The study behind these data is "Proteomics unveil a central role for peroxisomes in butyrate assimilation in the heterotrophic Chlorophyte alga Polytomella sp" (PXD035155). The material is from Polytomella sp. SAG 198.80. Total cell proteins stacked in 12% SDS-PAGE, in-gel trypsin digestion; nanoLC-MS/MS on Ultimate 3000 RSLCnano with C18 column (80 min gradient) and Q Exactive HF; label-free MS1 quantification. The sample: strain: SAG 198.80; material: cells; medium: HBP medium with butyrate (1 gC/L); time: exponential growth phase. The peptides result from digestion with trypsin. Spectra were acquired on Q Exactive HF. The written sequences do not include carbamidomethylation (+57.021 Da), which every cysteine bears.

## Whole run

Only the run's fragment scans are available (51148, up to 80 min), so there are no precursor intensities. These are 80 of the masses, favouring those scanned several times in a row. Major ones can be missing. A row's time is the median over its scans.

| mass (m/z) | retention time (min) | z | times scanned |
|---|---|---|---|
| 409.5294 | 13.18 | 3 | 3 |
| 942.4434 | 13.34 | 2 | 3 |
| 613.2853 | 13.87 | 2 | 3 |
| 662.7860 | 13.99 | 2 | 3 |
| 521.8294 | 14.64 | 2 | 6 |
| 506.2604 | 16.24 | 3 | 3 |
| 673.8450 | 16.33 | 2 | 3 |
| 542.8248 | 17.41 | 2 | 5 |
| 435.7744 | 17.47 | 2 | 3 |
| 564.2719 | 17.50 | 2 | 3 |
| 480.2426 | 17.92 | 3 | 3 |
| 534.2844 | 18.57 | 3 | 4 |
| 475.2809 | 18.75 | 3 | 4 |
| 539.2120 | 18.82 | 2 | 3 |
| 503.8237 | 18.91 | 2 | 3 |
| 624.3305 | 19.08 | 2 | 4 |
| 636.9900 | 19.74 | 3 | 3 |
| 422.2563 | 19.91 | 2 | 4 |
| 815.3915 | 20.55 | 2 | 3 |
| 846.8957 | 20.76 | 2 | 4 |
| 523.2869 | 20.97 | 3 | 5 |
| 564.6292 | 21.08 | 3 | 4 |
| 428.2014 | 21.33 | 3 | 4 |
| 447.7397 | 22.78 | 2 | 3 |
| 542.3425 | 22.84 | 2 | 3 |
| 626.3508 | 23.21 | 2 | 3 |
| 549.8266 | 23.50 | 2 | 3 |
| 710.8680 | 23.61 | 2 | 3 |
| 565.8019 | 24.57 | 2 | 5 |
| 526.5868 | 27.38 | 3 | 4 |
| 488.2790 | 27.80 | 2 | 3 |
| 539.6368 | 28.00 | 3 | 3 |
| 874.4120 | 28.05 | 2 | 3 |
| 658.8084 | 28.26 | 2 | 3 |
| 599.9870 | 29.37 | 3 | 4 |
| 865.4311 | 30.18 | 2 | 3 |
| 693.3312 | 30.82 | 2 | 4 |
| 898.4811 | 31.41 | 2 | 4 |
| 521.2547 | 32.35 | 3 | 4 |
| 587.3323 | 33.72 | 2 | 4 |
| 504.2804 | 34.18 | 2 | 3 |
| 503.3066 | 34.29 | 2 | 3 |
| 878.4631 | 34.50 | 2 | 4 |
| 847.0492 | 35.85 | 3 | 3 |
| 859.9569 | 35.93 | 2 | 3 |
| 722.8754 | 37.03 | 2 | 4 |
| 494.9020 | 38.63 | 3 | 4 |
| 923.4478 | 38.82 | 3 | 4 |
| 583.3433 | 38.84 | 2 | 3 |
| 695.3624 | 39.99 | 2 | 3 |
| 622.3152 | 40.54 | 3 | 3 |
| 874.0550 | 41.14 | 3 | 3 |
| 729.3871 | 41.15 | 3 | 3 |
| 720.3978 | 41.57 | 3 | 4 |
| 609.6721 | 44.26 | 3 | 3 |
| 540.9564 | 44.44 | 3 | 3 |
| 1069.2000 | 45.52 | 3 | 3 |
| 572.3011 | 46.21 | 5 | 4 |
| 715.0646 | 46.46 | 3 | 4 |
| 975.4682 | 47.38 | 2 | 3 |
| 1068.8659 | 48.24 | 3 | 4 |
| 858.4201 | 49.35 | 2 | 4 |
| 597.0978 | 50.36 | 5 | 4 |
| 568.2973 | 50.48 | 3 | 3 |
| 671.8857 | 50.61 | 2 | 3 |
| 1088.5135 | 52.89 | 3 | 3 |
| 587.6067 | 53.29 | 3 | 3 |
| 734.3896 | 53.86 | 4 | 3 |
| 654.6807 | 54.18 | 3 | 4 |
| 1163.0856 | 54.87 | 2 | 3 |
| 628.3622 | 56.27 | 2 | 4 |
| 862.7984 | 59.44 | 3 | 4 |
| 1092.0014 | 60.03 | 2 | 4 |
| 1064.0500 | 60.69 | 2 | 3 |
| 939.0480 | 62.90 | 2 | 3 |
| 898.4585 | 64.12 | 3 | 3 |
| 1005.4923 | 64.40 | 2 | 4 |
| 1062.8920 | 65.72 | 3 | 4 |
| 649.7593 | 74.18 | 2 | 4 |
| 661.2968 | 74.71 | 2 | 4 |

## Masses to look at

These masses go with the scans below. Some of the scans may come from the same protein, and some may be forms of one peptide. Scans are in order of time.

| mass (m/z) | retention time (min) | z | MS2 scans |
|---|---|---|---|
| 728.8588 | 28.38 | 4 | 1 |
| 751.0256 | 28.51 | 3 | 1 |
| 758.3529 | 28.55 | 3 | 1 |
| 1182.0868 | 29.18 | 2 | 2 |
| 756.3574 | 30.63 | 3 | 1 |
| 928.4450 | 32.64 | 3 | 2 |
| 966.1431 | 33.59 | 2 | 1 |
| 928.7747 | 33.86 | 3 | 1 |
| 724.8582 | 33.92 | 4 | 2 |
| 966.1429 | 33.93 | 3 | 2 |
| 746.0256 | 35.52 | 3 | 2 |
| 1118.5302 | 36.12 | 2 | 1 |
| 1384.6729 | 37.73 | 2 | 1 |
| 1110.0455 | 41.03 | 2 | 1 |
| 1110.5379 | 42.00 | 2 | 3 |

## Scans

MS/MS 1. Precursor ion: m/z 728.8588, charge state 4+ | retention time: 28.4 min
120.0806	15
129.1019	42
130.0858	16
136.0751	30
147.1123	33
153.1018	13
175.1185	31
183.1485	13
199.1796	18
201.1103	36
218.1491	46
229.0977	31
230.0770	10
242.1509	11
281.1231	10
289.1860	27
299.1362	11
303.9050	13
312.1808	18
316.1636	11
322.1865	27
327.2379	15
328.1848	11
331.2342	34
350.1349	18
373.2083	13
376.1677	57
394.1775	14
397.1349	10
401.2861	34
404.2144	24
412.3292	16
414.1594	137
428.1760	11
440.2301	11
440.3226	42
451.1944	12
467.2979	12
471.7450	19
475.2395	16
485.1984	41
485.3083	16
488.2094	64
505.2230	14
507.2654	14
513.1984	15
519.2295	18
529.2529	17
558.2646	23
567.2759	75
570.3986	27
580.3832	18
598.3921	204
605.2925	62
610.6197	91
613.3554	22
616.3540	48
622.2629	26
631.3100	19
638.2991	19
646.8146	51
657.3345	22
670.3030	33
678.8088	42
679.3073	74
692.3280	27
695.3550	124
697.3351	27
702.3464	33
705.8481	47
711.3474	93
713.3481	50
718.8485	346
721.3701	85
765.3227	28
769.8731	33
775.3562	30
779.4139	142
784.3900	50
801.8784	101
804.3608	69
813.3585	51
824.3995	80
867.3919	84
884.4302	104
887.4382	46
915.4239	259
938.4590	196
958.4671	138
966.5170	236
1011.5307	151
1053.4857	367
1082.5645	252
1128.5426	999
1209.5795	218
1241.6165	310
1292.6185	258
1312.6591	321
Identified fragments: 147.1123 (y1), 218.1491 (y2), 289.1860 (y3), 404.2144 (y4), 567.2759 (y5), 824.3995 (y7), 938.4590 (y8), 1053.4857 (y9), 1209.5795 (y11), 605.2925 (y11++), 678.8088 (y12++), 801.8784 (y14++), 867.3919 (y15++), 327.2379 (b3), 440.3226 (b4), 598.3921 (b6), 1011.5307 (b10), 1082.5645 (b11), 129.1019 (y1-H2O), 130.0858 (y1-NH3), 670.3030 (y12-NH3++), 769.8731 (y14-CH4SO++), 580.3832 (b6-H2O), 412.3292 (a4), 570.3986 (a6), 281.1231 (int. PSN-H2O), 299.1362 (int. PSN), 350.1349 (int. YDA), 376.1677 (int. PMF), 394.1775 (int. FVM[Oxidation]), 414.1594 (int. PSND), 475.2395 (int. PMFV), 485.1984 (int. PSNDA), 120.0806 (imm F), 136.0751 (imm Y)
Assignment: KVVISAPSNDAPMFVM[Oxidation]GVN[Deamidated]NEKYDAAK
ID confidence: 0.90
Other contenders: KVVISAPSNDAPMFVM[Oxidation]GVNN[Deamidated]EKYDAAK, probability 0.05
The peaks do not settle the modification site.
From: Glyceraldehyde-3-phosphate dehydrogenase (PPAR00522_LOCUS9514, A0A7S0V1G1, Polytomella parva)

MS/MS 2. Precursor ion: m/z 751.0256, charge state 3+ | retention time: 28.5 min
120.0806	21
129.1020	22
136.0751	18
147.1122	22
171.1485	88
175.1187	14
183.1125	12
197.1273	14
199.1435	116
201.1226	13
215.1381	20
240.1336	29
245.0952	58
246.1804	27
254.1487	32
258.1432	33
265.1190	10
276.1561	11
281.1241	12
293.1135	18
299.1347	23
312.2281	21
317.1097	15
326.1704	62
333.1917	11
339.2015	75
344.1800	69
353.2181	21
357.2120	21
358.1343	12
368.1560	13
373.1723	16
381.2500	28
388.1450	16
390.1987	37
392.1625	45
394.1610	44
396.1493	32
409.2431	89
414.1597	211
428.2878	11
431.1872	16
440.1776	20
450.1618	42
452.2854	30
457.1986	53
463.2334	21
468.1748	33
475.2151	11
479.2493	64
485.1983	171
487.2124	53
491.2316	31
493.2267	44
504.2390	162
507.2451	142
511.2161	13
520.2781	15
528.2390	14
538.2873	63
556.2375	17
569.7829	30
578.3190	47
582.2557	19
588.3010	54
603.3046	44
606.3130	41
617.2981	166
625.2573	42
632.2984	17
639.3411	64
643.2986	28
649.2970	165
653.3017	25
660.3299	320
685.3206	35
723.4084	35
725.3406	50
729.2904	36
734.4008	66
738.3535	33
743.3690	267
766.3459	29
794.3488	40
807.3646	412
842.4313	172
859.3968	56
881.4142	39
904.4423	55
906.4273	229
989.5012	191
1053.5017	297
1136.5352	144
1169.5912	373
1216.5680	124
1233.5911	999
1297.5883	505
Identified fragments: 147.1122 (y1), 276.1561 (y2), 390.1987 (y3), 504.2390 (y4), 603.3046 (y5), 660.3299 (y6), 807.3646 (y7), 906.4273 (y8), 1053.5017 (y9), 1297.5883 (y11), 649.2970 (y11++), 199.1435 (b2), 312.2281 (b3), 129.1020 (y1-H2O), 258.1432 (y2-H2O), 373.1723 (y3-NH3), 487.2124 (y4-NH3), 643.2986 (y6-NH3), 743.3690 (y7-CH4SO), 842.4313 (y8-CH4SO), 989.5012 (y9-CH4SO), 1136.5352 (y10-CH4SO), 1233.5911 (y11-CH4SO), 617.2981 (y11-CH4SO++), 381.2500 (b4-H2O), 452.2854 (b5-H2O), 171.1485 (a2), 281.1241 (int. PSN-H2O), 299.1347 (int. PSN), 317.1097 (int. SND), 358.1343 (int. NNE), 388.1450 (int. SNDA), 392.1625 (int. PM[Oxidation]F), 414.1597 (int. PSND), 485.1983 (int. PSNDA), 491.2316 (int. PM[Oxidation]FV), 120.0806 (imm F)
Assignment: VVISAPSNDAPM[Oxidation]FVM[Oxidation]GVNNEK
ID confidence: 0.99
From: Glyceraldehyde-3-phosphate dehydrogenase (PPAR00522_LOCUS9514, A0A7S0V1G1, Polytomella parva)

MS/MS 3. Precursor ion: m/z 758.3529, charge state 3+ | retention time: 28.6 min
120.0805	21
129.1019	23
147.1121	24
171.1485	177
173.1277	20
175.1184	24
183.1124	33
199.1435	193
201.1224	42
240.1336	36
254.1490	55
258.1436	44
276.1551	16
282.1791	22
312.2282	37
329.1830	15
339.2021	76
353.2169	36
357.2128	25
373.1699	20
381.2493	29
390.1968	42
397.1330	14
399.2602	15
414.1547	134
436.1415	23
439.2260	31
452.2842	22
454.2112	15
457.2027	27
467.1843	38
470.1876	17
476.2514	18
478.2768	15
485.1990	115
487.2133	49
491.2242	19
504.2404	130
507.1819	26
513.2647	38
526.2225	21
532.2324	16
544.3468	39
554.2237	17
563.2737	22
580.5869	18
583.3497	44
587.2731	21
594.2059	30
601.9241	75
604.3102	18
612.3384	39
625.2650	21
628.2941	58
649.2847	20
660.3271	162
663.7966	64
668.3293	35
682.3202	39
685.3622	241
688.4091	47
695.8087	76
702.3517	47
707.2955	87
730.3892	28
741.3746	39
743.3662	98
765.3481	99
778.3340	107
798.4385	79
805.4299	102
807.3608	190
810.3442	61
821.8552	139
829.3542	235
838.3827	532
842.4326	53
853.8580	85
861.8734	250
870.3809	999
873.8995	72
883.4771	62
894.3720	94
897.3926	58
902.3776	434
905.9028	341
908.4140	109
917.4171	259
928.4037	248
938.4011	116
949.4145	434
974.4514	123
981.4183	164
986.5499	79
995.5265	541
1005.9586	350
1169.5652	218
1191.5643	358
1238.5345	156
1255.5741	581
Relative to scan 2, this peptide measures about 21.98 Da heavier. Shared peaks include scan 2's b2, b3, y1, y2, y3, y4, y6 and y7.
Identified fragments: 147.1121 (y1), 276.1551 (y2), 390.1968 (y3), 504.2404 (y4), 660.3271 (y6), 807.3608 (y7), 810.3442 (y14++), 853.8580 (y15++), 902.3776 (y16++), 981.4183 (y18++), 199.1435 (b2), 312.2282 (b3), 399.2602 (b4), 129.1019 (y1-H2O), 258.1436 (y2-H2O), 373.1699 (y3-NH3), 487.2133 (y4-NH3), 743.3662 (y7-CH4SO), 842.4326 (y8-CH4SO), 778.3340 (y14-CH4SO++), 821.8552 (y15-CH4SO++), 870.3809 (y16-CH4SO++), 949.4145 (y18-CH4SO++), 381.2493 (b4-H2O), 452.2842 (b5-H2O), 974.4514 (b10-H2O), 171.1485 (a2), 120.0805 (imm F)
Assignment: VVISAPSNDAPMFVM[Oxidation]GVNNEK + a potassium ion in place of a proton (+37.956 Da) (site open)
ID confidence: 0.85
Other contenders: another sequence or form, probability 0.15
From: Glyceraldehyde-3-phosphate dehydrogenase (PPAR00522_LOCUS9514, A0A7S0V1G1, Polytomella parva)

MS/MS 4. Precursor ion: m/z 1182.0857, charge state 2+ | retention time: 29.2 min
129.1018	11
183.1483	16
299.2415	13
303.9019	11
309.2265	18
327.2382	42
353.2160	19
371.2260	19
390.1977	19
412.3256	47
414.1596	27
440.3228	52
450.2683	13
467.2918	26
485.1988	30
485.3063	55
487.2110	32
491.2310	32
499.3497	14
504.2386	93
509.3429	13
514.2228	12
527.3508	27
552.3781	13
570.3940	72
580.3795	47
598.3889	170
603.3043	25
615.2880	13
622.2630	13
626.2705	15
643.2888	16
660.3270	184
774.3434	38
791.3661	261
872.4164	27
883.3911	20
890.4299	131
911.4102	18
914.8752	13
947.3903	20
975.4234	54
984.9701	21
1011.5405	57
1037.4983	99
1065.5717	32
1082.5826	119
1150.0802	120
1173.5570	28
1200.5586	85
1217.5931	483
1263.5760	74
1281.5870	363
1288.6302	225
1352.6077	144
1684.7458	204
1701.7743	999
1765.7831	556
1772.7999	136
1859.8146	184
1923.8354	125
Relative to scan 2, the neutral mass is about 112.10 Da heavier. The peaks in common include that scan's y3, y4, y5 and y6.
Identified fragments: 390.1977 (y3), 504.2386 (y4), 603.3043 (y5), 660.3270 (y6), 791.3661 (y7), 890.4299 (y8), 1037.4983 (y9), 1281.5870 (y11), 1352.6077 (y12), 1765.7831 (y16), 883.3911 (y16++), 1923.8354 (y18), 327.2382 (b3), 440.3228 (b4), 527.3508 (b5), 598.3889 (b6), 1011.5405 (b10), 1082.5826 (b11), 129.1018 (y1-H2O), 487.2110 (y4-NH3), 643.2888 (y6-NH3), 774.3434 (y7-NH3), 872.4164 (y8-H2O), 1217.5931 (y11-CH4SO), 1263.5760 (y11-H2O), 1288.6302 (y12-CH4SO), 1701.7743 (y16-CH4SO), 309.2265 (b3-H2O), 509.3429 (b5-H2O), 580.3795 (b6-H2O), 299.2415 (a3), 412.3256 (a4), 570.3940 (a6), 1150.0802 (precursor-CH4SO++), 1173.5570 (precursor-NH3++), 371.2260 (int. VISA), 414.1596 (int. PSND), 485.1988 (int. PSNDA), 491.2310 (int. PM[Oxidation]FV)
Assignment: KVVISAPSNDAPM[Oxidation]FVMGVNNEK
ID confidence: 0.99
From: Glyceraldehyde-3-phosphate dehydrogenase (PPAR00522_LOCUS9514, A0A7S0V1G1, Polytomella parva)

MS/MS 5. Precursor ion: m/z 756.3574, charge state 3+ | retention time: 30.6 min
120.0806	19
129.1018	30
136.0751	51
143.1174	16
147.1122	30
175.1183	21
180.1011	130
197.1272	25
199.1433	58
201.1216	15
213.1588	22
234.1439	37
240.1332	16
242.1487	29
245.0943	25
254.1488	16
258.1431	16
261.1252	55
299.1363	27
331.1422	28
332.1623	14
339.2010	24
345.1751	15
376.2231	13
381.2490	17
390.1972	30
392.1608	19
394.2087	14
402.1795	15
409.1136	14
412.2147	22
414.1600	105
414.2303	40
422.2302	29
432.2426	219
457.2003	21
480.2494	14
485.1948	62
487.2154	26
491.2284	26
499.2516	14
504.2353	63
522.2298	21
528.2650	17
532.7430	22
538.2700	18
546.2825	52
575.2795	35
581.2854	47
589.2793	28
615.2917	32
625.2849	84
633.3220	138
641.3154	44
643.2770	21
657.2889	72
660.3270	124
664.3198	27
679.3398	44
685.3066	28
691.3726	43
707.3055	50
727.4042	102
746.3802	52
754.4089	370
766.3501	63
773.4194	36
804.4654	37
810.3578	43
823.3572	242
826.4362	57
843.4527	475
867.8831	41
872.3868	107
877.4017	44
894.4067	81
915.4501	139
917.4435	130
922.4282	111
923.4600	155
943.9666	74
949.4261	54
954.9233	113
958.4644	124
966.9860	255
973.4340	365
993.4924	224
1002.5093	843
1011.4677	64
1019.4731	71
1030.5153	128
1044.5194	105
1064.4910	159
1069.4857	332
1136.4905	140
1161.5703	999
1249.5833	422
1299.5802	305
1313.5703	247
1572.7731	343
Identified fragments: 147.1122 (y1), 390.1972 (y3), 504.2353 (y4), 660.3270 (y6), 823.3572 (y7), 922.4282 (y8), 1069.4857 (y9), 1313.5703 (y11), 657.2889 (y11++), 199.1433 (b2), 129.1018 (y1-H2O), 258.1431 (y2-H2O), 487.2154 (y4-NH3), 1249.5833 (y11-CH4SO), 381.2490 (b4-H2O), 120.0806 (imm F)
Assignment: VVISAPSNDAPM[Oxidation]FVM[Dioxidation]GVNNEK
ID confidence: 0.40
Other contenders: another sequence or form, probability 0.60
From: Glyceraldehyde-3-phosphate dehydrogenase (PPAR00522_LOCUS9514, A0A7S0V1G1, Polytomella parva), if the peptide is right

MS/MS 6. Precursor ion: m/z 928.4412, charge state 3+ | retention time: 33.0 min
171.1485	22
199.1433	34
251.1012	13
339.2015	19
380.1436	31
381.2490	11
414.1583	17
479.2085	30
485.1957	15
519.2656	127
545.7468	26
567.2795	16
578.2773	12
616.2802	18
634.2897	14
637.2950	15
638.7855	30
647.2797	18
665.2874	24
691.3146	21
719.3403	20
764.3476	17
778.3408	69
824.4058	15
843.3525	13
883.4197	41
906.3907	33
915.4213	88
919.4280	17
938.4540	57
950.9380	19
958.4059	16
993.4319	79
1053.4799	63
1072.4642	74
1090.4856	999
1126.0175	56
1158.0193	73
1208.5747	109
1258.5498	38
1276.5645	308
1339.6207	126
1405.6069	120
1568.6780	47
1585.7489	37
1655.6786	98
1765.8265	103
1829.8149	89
Compared with scan 2, the neutral mass is about 532.25 Da heavier. Shared peaks include that scan's b2. Moved by the same mass, divided by the ion's charge: scan 2's y7 to 1339.6207 (y12 here), y9 to 1585.7489 (y14 here), y11 to 1829.8149 (y16 here), y11++ to 915.4213 (y16++ here).
Identified fragments: 567.2795 (y5), 824.4058 (y7), 938.4540 (y8), 1208.5747 (y11), 1339.6207 (y12), 1585.7489 (y14), 1829.8149 (y16), 915.4213 (y16++), 950.9380 (y17++), 199.1433 (b2), 883.4197 (y16-CH4SO++), 381.2490 (b4-H2O), 171.1485 (a2)
Assignment: VVISAPSNDAPM[Oxidation]FVMGVNNEKYDAAK
ID confidence: 0.90
From: Glyceraldehyde-3-phosphate dehydrogenase (PPAR00522_LOCUS9514, A0A7S0V1G1, Polytomella parva)

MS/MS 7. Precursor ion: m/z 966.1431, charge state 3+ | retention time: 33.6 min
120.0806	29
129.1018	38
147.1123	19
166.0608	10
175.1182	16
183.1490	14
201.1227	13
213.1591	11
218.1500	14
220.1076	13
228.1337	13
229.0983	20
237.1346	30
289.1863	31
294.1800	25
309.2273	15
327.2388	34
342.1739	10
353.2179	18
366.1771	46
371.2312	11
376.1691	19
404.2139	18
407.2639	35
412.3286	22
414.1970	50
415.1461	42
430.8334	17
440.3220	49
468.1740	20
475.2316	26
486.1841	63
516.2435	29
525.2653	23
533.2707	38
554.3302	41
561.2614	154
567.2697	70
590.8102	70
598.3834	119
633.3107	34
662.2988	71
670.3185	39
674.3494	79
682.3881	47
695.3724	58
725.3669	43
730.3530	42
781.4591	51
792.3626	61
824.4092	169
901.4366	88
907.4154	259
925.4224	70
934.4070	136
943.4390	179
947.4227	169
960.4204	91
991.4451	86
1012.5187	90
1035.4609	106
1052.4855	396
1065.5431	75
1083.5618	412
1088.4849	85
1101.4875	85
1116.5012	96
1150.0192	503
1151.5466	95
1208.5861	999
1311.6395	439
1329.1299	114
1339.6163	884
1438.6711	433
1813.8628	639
Relative to scan 1, this peptide measures about 16.00 Da lighter. The peaks in common include scan 1's b4, b6, y1, y2, y3, y4, y5 and y7.
Identified fragments: 147.1123 (y1), 218.1500 (y2), 289.1863 (y3), 404.2139 (y4), 567.2697 (y5), 695.3724 (y6), 824.4092 (y7), 1052.4855 (y9), 1151.5466 (y10), 1208.5861 (y11), 1339.6163 (y12), 670.3185 (y12++), 1438.6711 (y13), 1813.8628 (y16), 907.4154 (y16++), 1101.4875 (y20++), 1150.0192 (y21++), 327.2388 (b3), 440.3220 (b4), 598.3834 (b6), 1012.5187 (b10), 1083.5618 (b11), 590.8102 (b12++), 1311.6395 (b13), 129.1018 (y1-H2O), 201.1227 (y2-NH3), 1035.4609 (y9-NH3), 991.4451 (y18-H2O++), 309.2273 (b3-H2O), 1065.5431 (b11-H2O), 533.2707 (b11-H2O++), 412.3286 (a4), 213.1591 (int. VI), 229.0983 (int. PM), 376.1691 (int. PMF), 415.1461 (int. PSN[Deamidated]D), 475.2316 (int. PMFV), 486.1841 (int. PSN[Deamidated]DA), 120.0806 (imm F)
Assignment: KVVISAPSN[Deamidated]DAPMFVMGVNNEKYDAAK
ID confidence: 0.90
From: Glyceraldehyde-3-phosphate dehydrogenase (PPAR00522_LOCUS9514, A0A7S0V1G1, Polytomella parva)

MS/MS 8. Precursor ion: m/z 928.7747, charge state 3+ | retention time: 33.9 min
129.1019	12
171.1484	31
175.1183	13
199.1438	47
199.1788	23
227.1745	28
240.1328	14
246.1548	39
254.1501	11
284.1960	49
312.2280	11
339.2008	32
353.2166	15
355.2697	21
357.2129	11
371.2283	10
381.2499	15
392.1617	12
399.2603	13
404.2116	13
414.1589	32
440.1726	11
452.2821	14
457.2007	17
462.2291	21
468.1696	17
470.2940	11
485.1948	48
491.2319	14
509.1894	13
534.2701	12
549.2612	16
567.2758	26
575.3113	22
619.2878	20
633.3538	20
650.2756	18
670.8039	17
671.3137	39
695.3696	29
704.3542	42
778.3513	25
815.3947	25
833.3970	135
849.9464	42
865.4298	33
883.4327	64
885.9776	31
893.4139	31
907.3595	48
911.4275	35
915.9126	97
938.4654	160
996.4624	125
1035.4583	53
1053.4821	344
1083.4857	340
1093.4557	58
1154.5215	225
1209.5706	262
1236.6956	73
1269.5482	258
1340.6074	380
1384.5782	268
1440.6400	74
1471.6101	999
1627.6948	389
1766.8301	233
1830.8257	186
Against scan 6, the neutral mass is about 1.00 Da heavier. The peaks in common include that scan's b2, y5 and y8. Moved by the same mass, divided by the ion's charge: that scan's y11 to 1209.5706, y12 to 1340.6074, y16 to 1830.8257, y16++ to 915.9126.
Identified fragments: 404.2116 (y4), 567.2758 (y5), 695.3696 (y6), 938.4654 (y8), 1053.4821 (y9), 1209.5706 (y11), 1340.6074 (y12), 670.8039 (y12++), 1830.8257 (y16), 915.9126 (y16++), 199.1438 (b2), 312.2280 (b3), 399.2603 (b4), 470.2940 (b5), 129.1019 (y1-H2O), 549.2612 (y5-H2O), 1035.4583 (y9-H2O), 1766.8301 (y16-CH4SO), 381.2499 (b4-H2O), 452.2821 (b5-H2O), 865.4298 (b9-H2O), 171.1484 (a2), 371.2283 (int. VISA), 392.1617 (int. PM[Oxidation]F), 414.1589 (int. PSND), 485.1948 (int. PSNDA), 491.2319 (int. PM[Oxidation]FV)
Assignment: VVISAPSNDAPM[Oxidation]FVMGVN[Deamidated]NEKYDAAK
ID confidence: 0.80
Other contenders: VVISAPSNDAPM[Oxidation]FVMGVNN[Deamidated]EKYDAAK, probability 0.05; another sequence or form, probability 0.15
The peaks do not settle the modification site.
From: Glyceraldehyde-3-phosphate dehydrogenase (PPAR00522_LOCUS9514, A0A7S0V1G1, Polytomella parva)

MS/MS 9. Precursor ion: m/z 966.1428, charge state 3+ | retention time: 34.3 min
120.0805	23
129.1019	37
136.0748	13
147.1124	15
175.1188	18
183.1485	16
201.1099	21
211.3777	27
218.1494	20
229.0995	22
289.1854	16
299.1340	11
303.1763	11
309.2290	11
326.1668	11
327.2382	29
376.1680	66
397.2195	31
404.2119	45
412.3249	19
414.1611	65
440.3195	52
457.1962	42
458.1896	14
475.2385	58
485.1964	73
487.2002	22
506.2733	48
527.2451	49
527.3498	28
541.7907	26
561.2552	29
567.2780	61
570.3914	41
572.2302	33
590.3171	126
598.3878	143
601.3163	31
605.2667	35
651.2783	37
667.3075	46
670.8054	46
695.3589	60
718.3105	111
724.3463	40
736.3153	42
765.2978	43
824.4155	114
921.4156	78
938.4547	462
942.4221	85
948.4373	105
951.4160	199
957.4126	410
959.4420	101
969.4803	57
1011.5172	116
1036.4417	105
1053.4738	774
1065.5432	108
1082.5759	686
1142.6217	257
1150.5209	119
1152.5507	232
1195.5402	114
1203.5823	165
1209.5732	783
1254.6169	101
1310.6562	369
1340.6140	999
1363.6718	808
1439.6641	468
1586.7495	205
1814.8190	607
The same precursor as scan 7. A modification may sit on another residue here, which would move the fragments between the two sites. Recurring here: scan 7's b6, y1, y2, y3, y4, y5, y6 and y7.
Identified fragments: 147.1124 (y1), 218.1494 (y2), 289.1854 (y3), 404.2119 (y4), 567.2780 (y5), 695.3589 (y6), 824.4155 (y7), 938.4547 (y8), 1053.4738 (y9), 527.2451 (y9++), 1152.5507 (y10), 1209.5732 (y11), 1340.6140 (y12), 670.8054 (y12++), 1439.6641 (y13), 1586.7495 (y14), 1814.8190 (y16), 327.2382 (b3), 440.3195 (b4), 527.3498 (b5), 598.3878 (b6), 506.2733 (b10++), 1082.5759 (b11), 541.7907 (b11++), 590.3171 (b12++), 1310.6562 (b13), 129.1019 (y1-H2O), 921.4156 (y8-NH3), 1036.4417 (y9-NH3), 309.2290 (b3-H2O), 1065.5432 (b11-NH3), 412.3249 (a4), 570.3914 (a6), 229.0995 (int. PM), 299.1340 (int. PSN), 376.1680 (int. PMF), 414.1611 (int. PSND), 485.1964 (int. PSNDA), 120.0805 (imm F), 136.0748 (imm Y)
Assignment: KVVISAPSNDAPMFVMGVN[Deamidated]NEKYDAAK
ID confidence: 0.95
From: Glyceraldehyde-3-phosphate dehydrogenase (PPAR00522_LOCUS9514, A0A7S0V1G1, Polytomella parva)

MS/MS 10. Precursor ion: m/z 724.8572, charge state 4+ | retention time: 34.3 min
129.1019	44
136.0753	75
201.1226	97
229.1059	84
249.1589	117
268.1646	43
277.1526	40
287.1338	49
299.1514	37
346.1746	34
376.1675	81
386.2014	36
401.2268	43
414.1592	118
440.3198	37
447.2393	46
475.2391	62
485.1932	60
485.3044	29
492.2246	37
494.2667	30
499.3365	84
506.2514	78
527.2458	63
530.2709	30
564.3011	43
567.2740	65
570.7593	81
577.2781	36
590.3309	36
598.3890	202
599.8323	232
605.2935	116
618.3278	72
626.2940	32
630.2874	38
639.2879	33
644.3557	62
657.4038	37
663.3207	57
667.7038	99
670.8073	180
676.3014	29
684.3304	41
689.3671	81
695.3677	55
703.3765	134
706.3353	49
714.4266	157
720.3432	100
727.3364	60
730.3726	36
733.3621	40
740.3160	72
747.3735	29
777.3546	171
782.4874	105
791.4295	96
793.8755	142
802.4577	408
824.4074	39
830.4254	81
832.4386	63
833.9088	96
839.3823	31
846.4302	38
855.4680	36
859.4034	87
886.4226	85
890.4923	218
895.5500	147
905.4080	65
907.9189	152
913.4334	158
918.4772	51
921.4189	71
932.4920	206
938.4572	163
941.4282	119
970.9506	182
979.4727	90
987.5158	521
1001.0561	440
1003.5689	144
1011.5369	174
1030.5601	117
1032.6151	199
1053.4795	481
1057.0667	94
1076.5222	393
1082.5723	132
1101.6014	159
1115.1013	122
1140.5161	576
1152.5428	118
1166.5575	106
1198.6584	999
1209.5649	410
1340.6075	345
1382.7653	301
The same neutral mass as scan 9, at another charge and at about the same time. The peaks in common include scan 9's y7, y8, y9, y9++, y10, y11, y12 and y12++.
Identified fragments: 567.2740 (y5), 695.3677 (y6), 824.4074 (y7), 938.4572 (y8), 1053.4795 (y9), 527.2458 (y9++), 1152.5428 (y10), 1209.5649 (y11), 605.2935 (y11++), 1340.6075 (y12), 670.8073 (y12++), 720.3432 (y13++), 793.8755 (y14++), 859.4034 (y15++), 907.9189 (y16++), 440.3198 (b4), 598.3890 (b6), 1011.5369 (b10), 1082.5723 (b11), 129.1019 (y1-H2O), 201.1226 (y2-NH3), 386.2014 (y4-H2O), 921.4189 (y8-NH3), 376.1675 (int. PMF), 414.1592 (int. PSND), 485.1932 (int. PSNDA), 136.0753 (imm Y)
Assignment: KVVISAPSNDAPMFVMGVN[Deamidated]NEKYDAAK
ID confidence: 0.98
From: Glyceraldehyde-3-phosphate dehydrogenase (PPAR00522_LOCUS9514, A0A7S0V1G1, Polytomella parva)

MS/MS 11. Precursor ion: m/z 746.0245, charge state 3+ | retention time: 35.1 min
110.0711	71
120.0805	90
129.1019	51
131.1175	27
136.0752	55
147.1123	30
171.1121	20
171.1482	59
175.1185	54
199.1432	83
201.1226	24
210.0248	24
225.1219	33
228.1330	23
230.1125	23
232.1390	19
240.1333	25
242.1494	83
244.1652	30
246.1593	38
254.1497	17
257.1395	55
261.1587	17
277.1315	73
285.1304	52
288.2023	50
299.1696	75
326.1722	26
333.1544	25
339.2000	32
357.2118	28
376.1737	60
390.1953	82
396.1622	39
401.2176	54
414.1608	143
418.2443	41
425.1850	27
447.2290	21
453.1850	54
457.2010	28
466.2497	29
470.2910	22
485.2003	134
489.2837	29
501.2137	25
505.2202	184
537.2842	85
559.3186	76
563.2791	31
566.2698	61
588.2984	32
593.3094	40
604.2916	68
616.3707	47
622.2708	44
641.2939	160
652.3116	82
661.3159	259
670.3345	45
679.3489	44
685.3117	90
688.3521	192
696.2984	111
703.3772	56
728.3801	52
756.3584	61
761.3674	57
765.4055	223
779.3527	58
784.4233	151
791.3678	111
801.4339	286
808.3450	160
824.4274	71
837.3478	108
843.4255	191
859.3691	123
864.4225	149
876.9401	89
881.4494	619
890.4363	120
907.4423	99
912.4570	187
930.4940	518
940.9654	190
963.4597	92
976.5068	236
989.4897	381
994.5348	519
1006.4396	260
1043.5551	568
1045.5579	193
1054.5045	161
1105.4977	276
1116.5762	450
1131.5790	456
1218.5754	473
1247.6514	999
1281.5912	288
Against scan 2, this peptide measures about 15.00 Da lighter. Shared peaks include that scan's b2, y1 and y3.
Identified fragments: 147.1123 (y1), 390.1953 (y3), 505.2202 (y4), 604.2916 (y5), 661.3159 (y6), 808.3450 (y7), 199.1432 (b2), 470.2910 (b5), 129.1019 (y1-H2O), 396.1622 (y7-NH3++), 1218.5754 (y11-CH4SO), 171.1482 (a2), 120.0805 (imm F)
Assignment: VVISAPSNDAPMFVM[Oxidation]GVN[Deamidated]NEK
ID confidence: 0.55
Other contenders: another sequence or form, probability 0.45
From: Glyceraldehyde-3-phosphate dehydrogenase (PPAR00522_LOCUS9514, A0A7S0V1G1, Polytomella parva), if the peptide is right

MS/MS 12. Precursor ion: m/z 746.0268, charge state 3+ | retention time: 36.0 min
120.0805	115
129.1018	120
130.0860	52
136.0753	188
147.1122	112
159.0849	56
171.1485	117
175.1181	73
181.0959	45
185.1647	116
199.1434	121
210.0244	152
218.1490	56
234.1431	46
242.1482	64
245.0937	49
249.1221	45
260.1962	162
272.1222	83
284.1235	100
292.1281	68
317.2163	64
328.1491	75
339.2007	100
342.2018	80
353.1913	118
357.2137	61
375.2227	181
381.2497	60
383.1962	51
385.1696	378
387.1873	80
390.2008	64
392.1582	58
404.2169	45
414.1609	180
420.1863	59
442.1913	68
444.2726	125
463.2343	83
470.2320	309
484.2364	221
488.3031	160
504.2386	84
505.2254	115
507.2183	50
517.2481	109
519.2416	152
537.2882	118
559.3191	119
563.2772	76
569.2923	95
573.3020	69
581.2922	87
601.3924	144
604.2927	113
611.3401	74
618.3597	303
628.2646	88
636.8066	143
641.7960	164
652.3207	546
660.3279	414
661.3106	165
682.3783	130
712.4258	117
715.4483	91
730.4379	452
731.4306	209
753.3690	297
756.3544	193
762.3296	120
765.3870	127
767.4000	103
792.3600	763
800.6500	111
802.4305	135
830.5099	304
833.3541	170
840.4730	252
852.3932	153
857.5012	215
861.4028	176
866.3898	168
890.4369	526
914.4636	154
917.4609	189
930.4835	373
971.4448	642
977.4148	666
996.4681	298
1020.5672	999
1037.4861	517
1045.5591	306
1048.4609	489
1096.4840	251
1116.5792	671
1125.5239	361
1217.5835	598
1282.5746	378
Compared with scan 2, this peptide measures about 15.00 Da lighter. The peaks in common include that scan's b2, y1 and y3. Shifted by that mass, divided by the ion's charge: that scan's y7 to 792.3600, y11 to 1282.5746, y11++ to 641.7960.
Identified fragments: 147.1122 (y1), 390.2008 (y3), 505.2254 (y4), 604.2927 (y5), 661.3106 (y6), 792.3600 (y7), 1282.5746 (y11), 641.7960 (y11++), 199.1434 (b2), 129.1018 (y1-H2O), 130.0860 (y1-NH3), 381.2497 (b4-H2O), 171.1485 (a2), 120.0805 (imm F)
Assignment: VVISAPSNDAPM[Oxidation]FVMGVN[Deamidated]NEK
ID confidence: 0.70
Other contenders: VVISAPSNDAPM[Oxidation]FVMGVNN[Deamidated]EK, probability 0.15; another sequence or form, probability 0.15
The peaks do not settle the modification site.
From: Glyceraldehyde-3-phosphate dehydrogenase (PPAR00522_LOCUS9514, A0A7S0V1G1, Polytomella parva)

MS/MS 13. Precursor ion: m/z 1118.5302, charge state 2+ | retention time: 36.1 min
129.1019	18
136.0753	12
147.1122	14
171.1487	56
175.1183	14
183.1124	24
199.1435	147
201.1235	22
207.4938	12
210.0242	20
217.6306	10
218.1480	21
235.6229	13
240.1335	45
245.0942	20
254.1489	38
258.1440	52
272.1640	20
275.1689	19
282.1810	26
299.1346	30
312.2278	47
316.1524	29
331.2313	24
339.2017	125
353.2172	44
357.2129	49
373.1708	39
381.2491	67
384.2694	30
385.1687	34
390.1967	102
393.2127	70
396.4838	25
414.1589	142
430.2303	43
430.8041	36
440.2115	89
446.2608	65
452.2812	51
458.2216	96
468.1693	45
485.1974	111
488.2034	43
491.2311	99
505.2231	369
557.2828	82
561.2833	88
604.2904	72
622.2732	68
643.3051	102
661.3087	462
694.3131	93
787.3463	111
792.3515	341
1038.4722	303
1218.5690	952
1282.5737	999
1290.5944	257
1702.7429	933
Against scan 2, the neutral mass is about 15.01 Da lighter. Shared peaks include that scan's b2, b3, y1 and y3. Shifted by that mass: that scan's y7 to 792.3515, y11 to 1282.5737.
Identified fragments: 147.1122 (y1), 390.1967 (y3), 505.2231 (y4), 604.2904 (y5), 661.3087 (y6), 792.3515 (y7), 1282.5737 (y11), 199.1435 (b2), 312.2278 (b3), 129.1019 (y1-H2O), 258.1440 (y2-H2O), 373.1708 (y3-NH3), 643.3051 (y6-H2O), 1218.5690 (y11-CH4SO), 381.2491 (b4-H2O), 452.2812 (b5-H2O), 171.1487 (a2), 183.1124 (int. IS-H2O), 201.1235 (int. IS), 245.0942 (int. PM[Oxidation]), 299.1346 (int. PSN), 414.1589 (int. PSND), 485.1974 (int. PSNDA), 491.2311 (int. PM[Oxidation]FV), 622.2732 (int. PM[Oxidation]FVM)
Assignment: VVISAPSNDAPM[Oxidation]FVMGVN[Deamidated]NEK
ID confidence: 0.95
From: Glyceraldehyde-3-phosphate dehydrogenase (PPAR00522_LOCUS9514, A0A7S0V1G1, Polytomella parva)

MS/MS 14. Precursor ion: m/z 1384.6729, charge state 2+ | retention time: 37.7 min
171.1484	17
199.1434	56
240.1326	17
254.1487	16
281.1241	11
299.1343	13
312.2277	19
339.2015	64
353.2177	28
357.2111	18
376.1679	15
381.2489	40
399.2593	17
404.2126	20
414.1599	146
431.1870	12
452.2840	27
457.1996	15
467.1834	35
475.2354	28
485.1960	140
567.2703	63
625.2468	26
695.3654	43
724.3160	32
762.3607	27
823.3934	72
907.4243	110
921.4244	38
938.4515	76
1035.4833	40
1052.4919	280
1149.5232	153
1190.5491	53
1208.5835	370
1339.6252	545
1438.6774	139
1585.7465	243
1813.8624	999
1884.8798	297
Identified fragments: 404.2126 (y4), 567.2703 (y5), 695.3654 (y6), 938.4515 (y8), 1052.4919 (y9), 1208.5835 (y11), 1339.6252 (y12), 1438.6774 (y13), 1585.7465 (y14), 1813.8624 (y16), 907.4243 (y16++), 1884.8798 (y17), 1149.5232 (y21++), 199.1434 (b2), 312.2277 (b3), 399.2593 (b4), 921.4244 (y8-NH3), 1035.4833 (y9-NH3), 1190.5491 (y11-H2O), 381.2489 (b4-H2O), 452.2840 (b5-H2O), 171.1484 (a2), 281.1241 (int. PSN-H2O), 299.1343 (int. PSN), 376.1679 (int. PMF), 414.1599 (int. PSND), 457.1996 (int. VNNE), 475.2354 (int. PMFV), 485.1960 (int. PSNDA)
Assignment: VVISAPSNDAPMFVMGVNNEKYDAAK picked at isotope +1
ID confidence: 0.99
From: Glyceraldehyde-3-phosphate dehydrogenase (PPAR00522_LOCUS9514, A0A7S0V1G1, Polytomella parva)

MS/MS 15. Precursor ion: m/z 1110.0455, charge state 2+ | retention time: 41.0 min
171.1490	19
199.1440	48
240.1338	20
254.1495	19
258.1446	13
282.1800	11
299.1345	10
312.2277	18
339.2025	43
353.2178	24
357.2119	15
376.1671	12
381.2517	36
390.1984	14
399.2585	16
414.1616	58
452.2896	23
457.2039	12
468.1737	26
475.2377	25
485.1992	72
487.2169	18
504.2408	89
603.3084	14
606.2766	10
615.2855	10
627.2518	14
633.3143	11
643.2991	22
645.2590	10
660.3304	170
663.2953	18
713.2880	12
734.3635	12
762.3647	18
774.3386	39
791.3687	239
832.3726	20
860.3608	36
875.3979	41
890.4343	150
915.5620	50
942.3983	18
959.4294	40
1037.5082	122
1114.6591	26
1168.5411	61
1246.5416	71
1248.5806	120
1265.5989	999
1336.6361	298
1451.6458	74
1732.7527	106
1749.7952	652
Compared with scan 2, the neutral mass is about 31.98 Da lighter. The peaks in common include scan 2's b2, b3, y3, y4, y5 and y6. Shifted by that mass: that scan's y11 to 1265.5989.
Identified fragments: 390.1984 (y3), 504.2408 (y4), 603.3084 (y5), 660.3304 (y6), 791.3687 (y7), 890.4343 (y8), 1037.5082 (y9), 1168.5411 (y10), 1265.5989 (y11), 1336.6361 (y12), 1749.7952 (y16), 875.3979 (y16++), 199.1440 (b2), 312.2277 (b3), 399.2585 (b4), 258.1446 (y2-H2O), 487.2169 (y4-NH3), 643.2991 (y6-NH3), 774.3386 (y7-NH3), 1248.5806 (y11-NH3), 1732.7527 (y16-NH3), 381.2517 (b4-H2O), 452.2896 (b5-H2O), 171.1490 (a2), 299.1345 (int. PSN), 376.1671 (int. PMF), 414.1616 (int. PSND), 457.2039 (int. VNNE), 475.2377 (int. PMFV), 485.1992 (int. PSNDA), 606.2766 (int. PMFVM), 663.2953 (int. PMFVMG)
Assignment: VVISAPSNDAPMFVMGVNNEK
ID confidence: 0.99
From: Glyceraldehyde-3-phosphate dehydrogenase (PPAR00522_LOCUS9514, A0A7S0V1G1, Polytomella parva)

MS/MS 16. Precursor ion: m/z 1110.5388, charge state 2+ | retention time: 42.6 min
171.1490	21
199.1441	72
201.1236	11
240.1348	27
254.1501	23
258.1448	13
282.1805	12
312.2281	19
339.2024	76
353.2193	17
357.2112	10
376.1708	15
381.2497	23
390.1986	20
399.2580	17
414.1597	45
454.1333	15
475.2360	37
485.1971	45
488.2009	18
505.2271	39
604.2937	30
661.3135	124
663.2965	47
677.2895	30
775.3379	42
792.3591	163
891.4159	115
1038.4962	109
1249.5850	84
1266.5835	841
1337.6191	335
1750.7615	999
Relative to scan 15, the neutral mass is about 0.99 Da heavier. Recurring here: scan 15's b2, b3, b4 and y3. Moved by the same mass: that scan's y4 to 505.2271, y5 to 604.2937, y6 to 661.3135, y7 to 792.3591, y8 to 891.4159.
Identified fragments: 390.1986 (y3), 505.2271 (y4), 604.2937 (y5), 661.3135 (y6), 792.3591 (y7), 891.4159 (y8), 1038.4962 (y9), 1266.5835 (y11), 1337.6191 (y12), 1750.7615 (y16), 199.1441 (b2), 312.2281 (b3), 399.2580 (b4), 258.1448 (y2-H2O), 488.2009 (y4-NH3), 775.3379 (y7-NH3), 381.2497 (b4-H2O), 171.1490 (a2), 201.1236 (int. IS), 376.1708 (int. PMF), 414.1597 (int. PSND), 475.2360 (int. PMFV), 485.1971 (int. PSNDA), 663.2965 (int. PMFVMG)
Assignment: VVISAPSNDAPMFVMGVN[Deamidated]NEK
ID confidence: 0.90
Other contenders: VVISAPSNDAPMFVMGVNN[Deamidated]EK, probability 0.05
The peaks do not settle the modification site.
From: Glyceraldehyde-3-phosphate dehydrogenase (PPAR00522_LOCUS9514, A0A7S0V1G1, Polytomella parva)

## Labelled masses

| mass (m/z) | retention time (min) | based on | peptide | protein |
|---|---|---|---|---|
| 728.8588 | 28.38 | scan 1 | KVVISAPSNDAPMFVM[Oxidation]GVN[Deamidated]NEKYDAAK (site uncertain) | Glyceraldehyde-3-phosphate dehydrogenase (A0A7S0V1G1) |
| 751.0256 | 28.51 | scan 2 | VVISAPSNDAPM[Oxidation]FVM[Oxidation]GVNNEK | Glyceraldehyde-3-phosphate dehydrogenase (A0A7S0V1G1) |
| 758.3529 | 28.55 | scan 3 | VVISAPSNDAPMFVM[Oxidation]GVNNEK with a potassium ion in place of a proton (+37.956 Da); the site is not settled | Glyceraldehyde-3-phosphate dehydrogenase (A0A7S0V1G1) |
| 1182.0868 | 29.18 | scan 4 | KVVISAPSNDAPM[Oxidation]FVMGVNNEK | Glyceraldehyde-3-phosphate dehydrogenase (A0A7S0V1G1) |
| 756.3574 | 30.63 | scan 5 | VVISAPSNDAPM[Oxidation]FVM[Dioxidation]GVNNEK (only a guess) | Glyceraldehyde-3-phosphate dehydrogenase (A0A7S0V1G1), if the peptide is right |
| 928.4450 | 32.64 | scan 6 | VVISAPSNDAPM[Oxidation]FVMGVNNEKYDAAK | Glyceraldehyde-3-phosphate dehydrogenase (A0A7S0V1G1) |
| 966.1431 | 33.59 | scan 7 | KVVISAPSN[Deamidated]DAPMFVMGVNNEKYDAAK | Glyceraldehyde-3-phosphate dehydrogenase (A0A7S0V1G1) |
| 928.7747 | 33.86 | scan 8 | VVISAPSNDAPM[Oxidation]FVMGVN[Deamidated]NEKYDAAK (site uncertain) | Glyceraldehyde-3-phosphate dehydrogenase (A0A7S0V1G1) |
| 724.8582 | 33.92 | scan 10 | KVVISAPSNDAPMFVMGVN[Deamidated]NEKYDAAK | Glyceraldehyde-3-phosphate dehydrogenase (A0A7S0V1G1) |
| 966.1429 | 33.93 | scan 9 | KVVISAPSNDAPMFVMGVN[Deamidated]NEKYDAAK | Glyceraldehyde-3-phosphate dehydrogenase (A0A7S0V1G1) |
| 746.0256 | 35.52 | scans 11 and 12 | VVISAPSNDAPM[Oxidation]FVMGVN[Deamidated]NEK (site uncertain) | Glyceraldehyde-3-phosphate dehydrogenase (A0A7S0V1G1) |
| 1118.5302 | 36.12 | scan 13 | VVISAPSNDAPM[Oxidation]FVMGVN[Deamidated]NEK | Glyceraldehyde-3-phosphate dehydrogenase (A0A7S0V1G1) |
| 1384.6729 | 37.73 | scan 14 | VVISAPSNDAPMFVMGVNNEKYDAAK picked at isotope +1 | Glyceraldehyde-3-phosphate dehydrogenase (A0A7S0V1G1) |
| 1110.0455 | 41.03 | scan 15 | VVISAPSNDAPMFVMGVNNEK | Glyceraldehyde-3-phosphate dehydrogenase (A0A7S0V1G1) |
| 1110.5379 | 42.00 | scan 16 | VVISAPSNDAPMFVMGVN[Deamidated]NEK (site uncertain) | Glyceraldehyde-3-phosphate dehydrogenase (A0A7S0V1G1) |

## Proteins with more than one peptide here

- Scans 1, 2, 3, 4, 6, 7, 8, 9, 10, 12, 13, 14, 15 and 16: 4 peptides of Glyceraldehyde-3-phosphate dehydrogenase (PPAR00522_LOCUS9514, A0A7S0V1G1, Polytomella parva). These scans cover residues 145-171 of its 366 residues. Scans 5 and 11 may belong here too.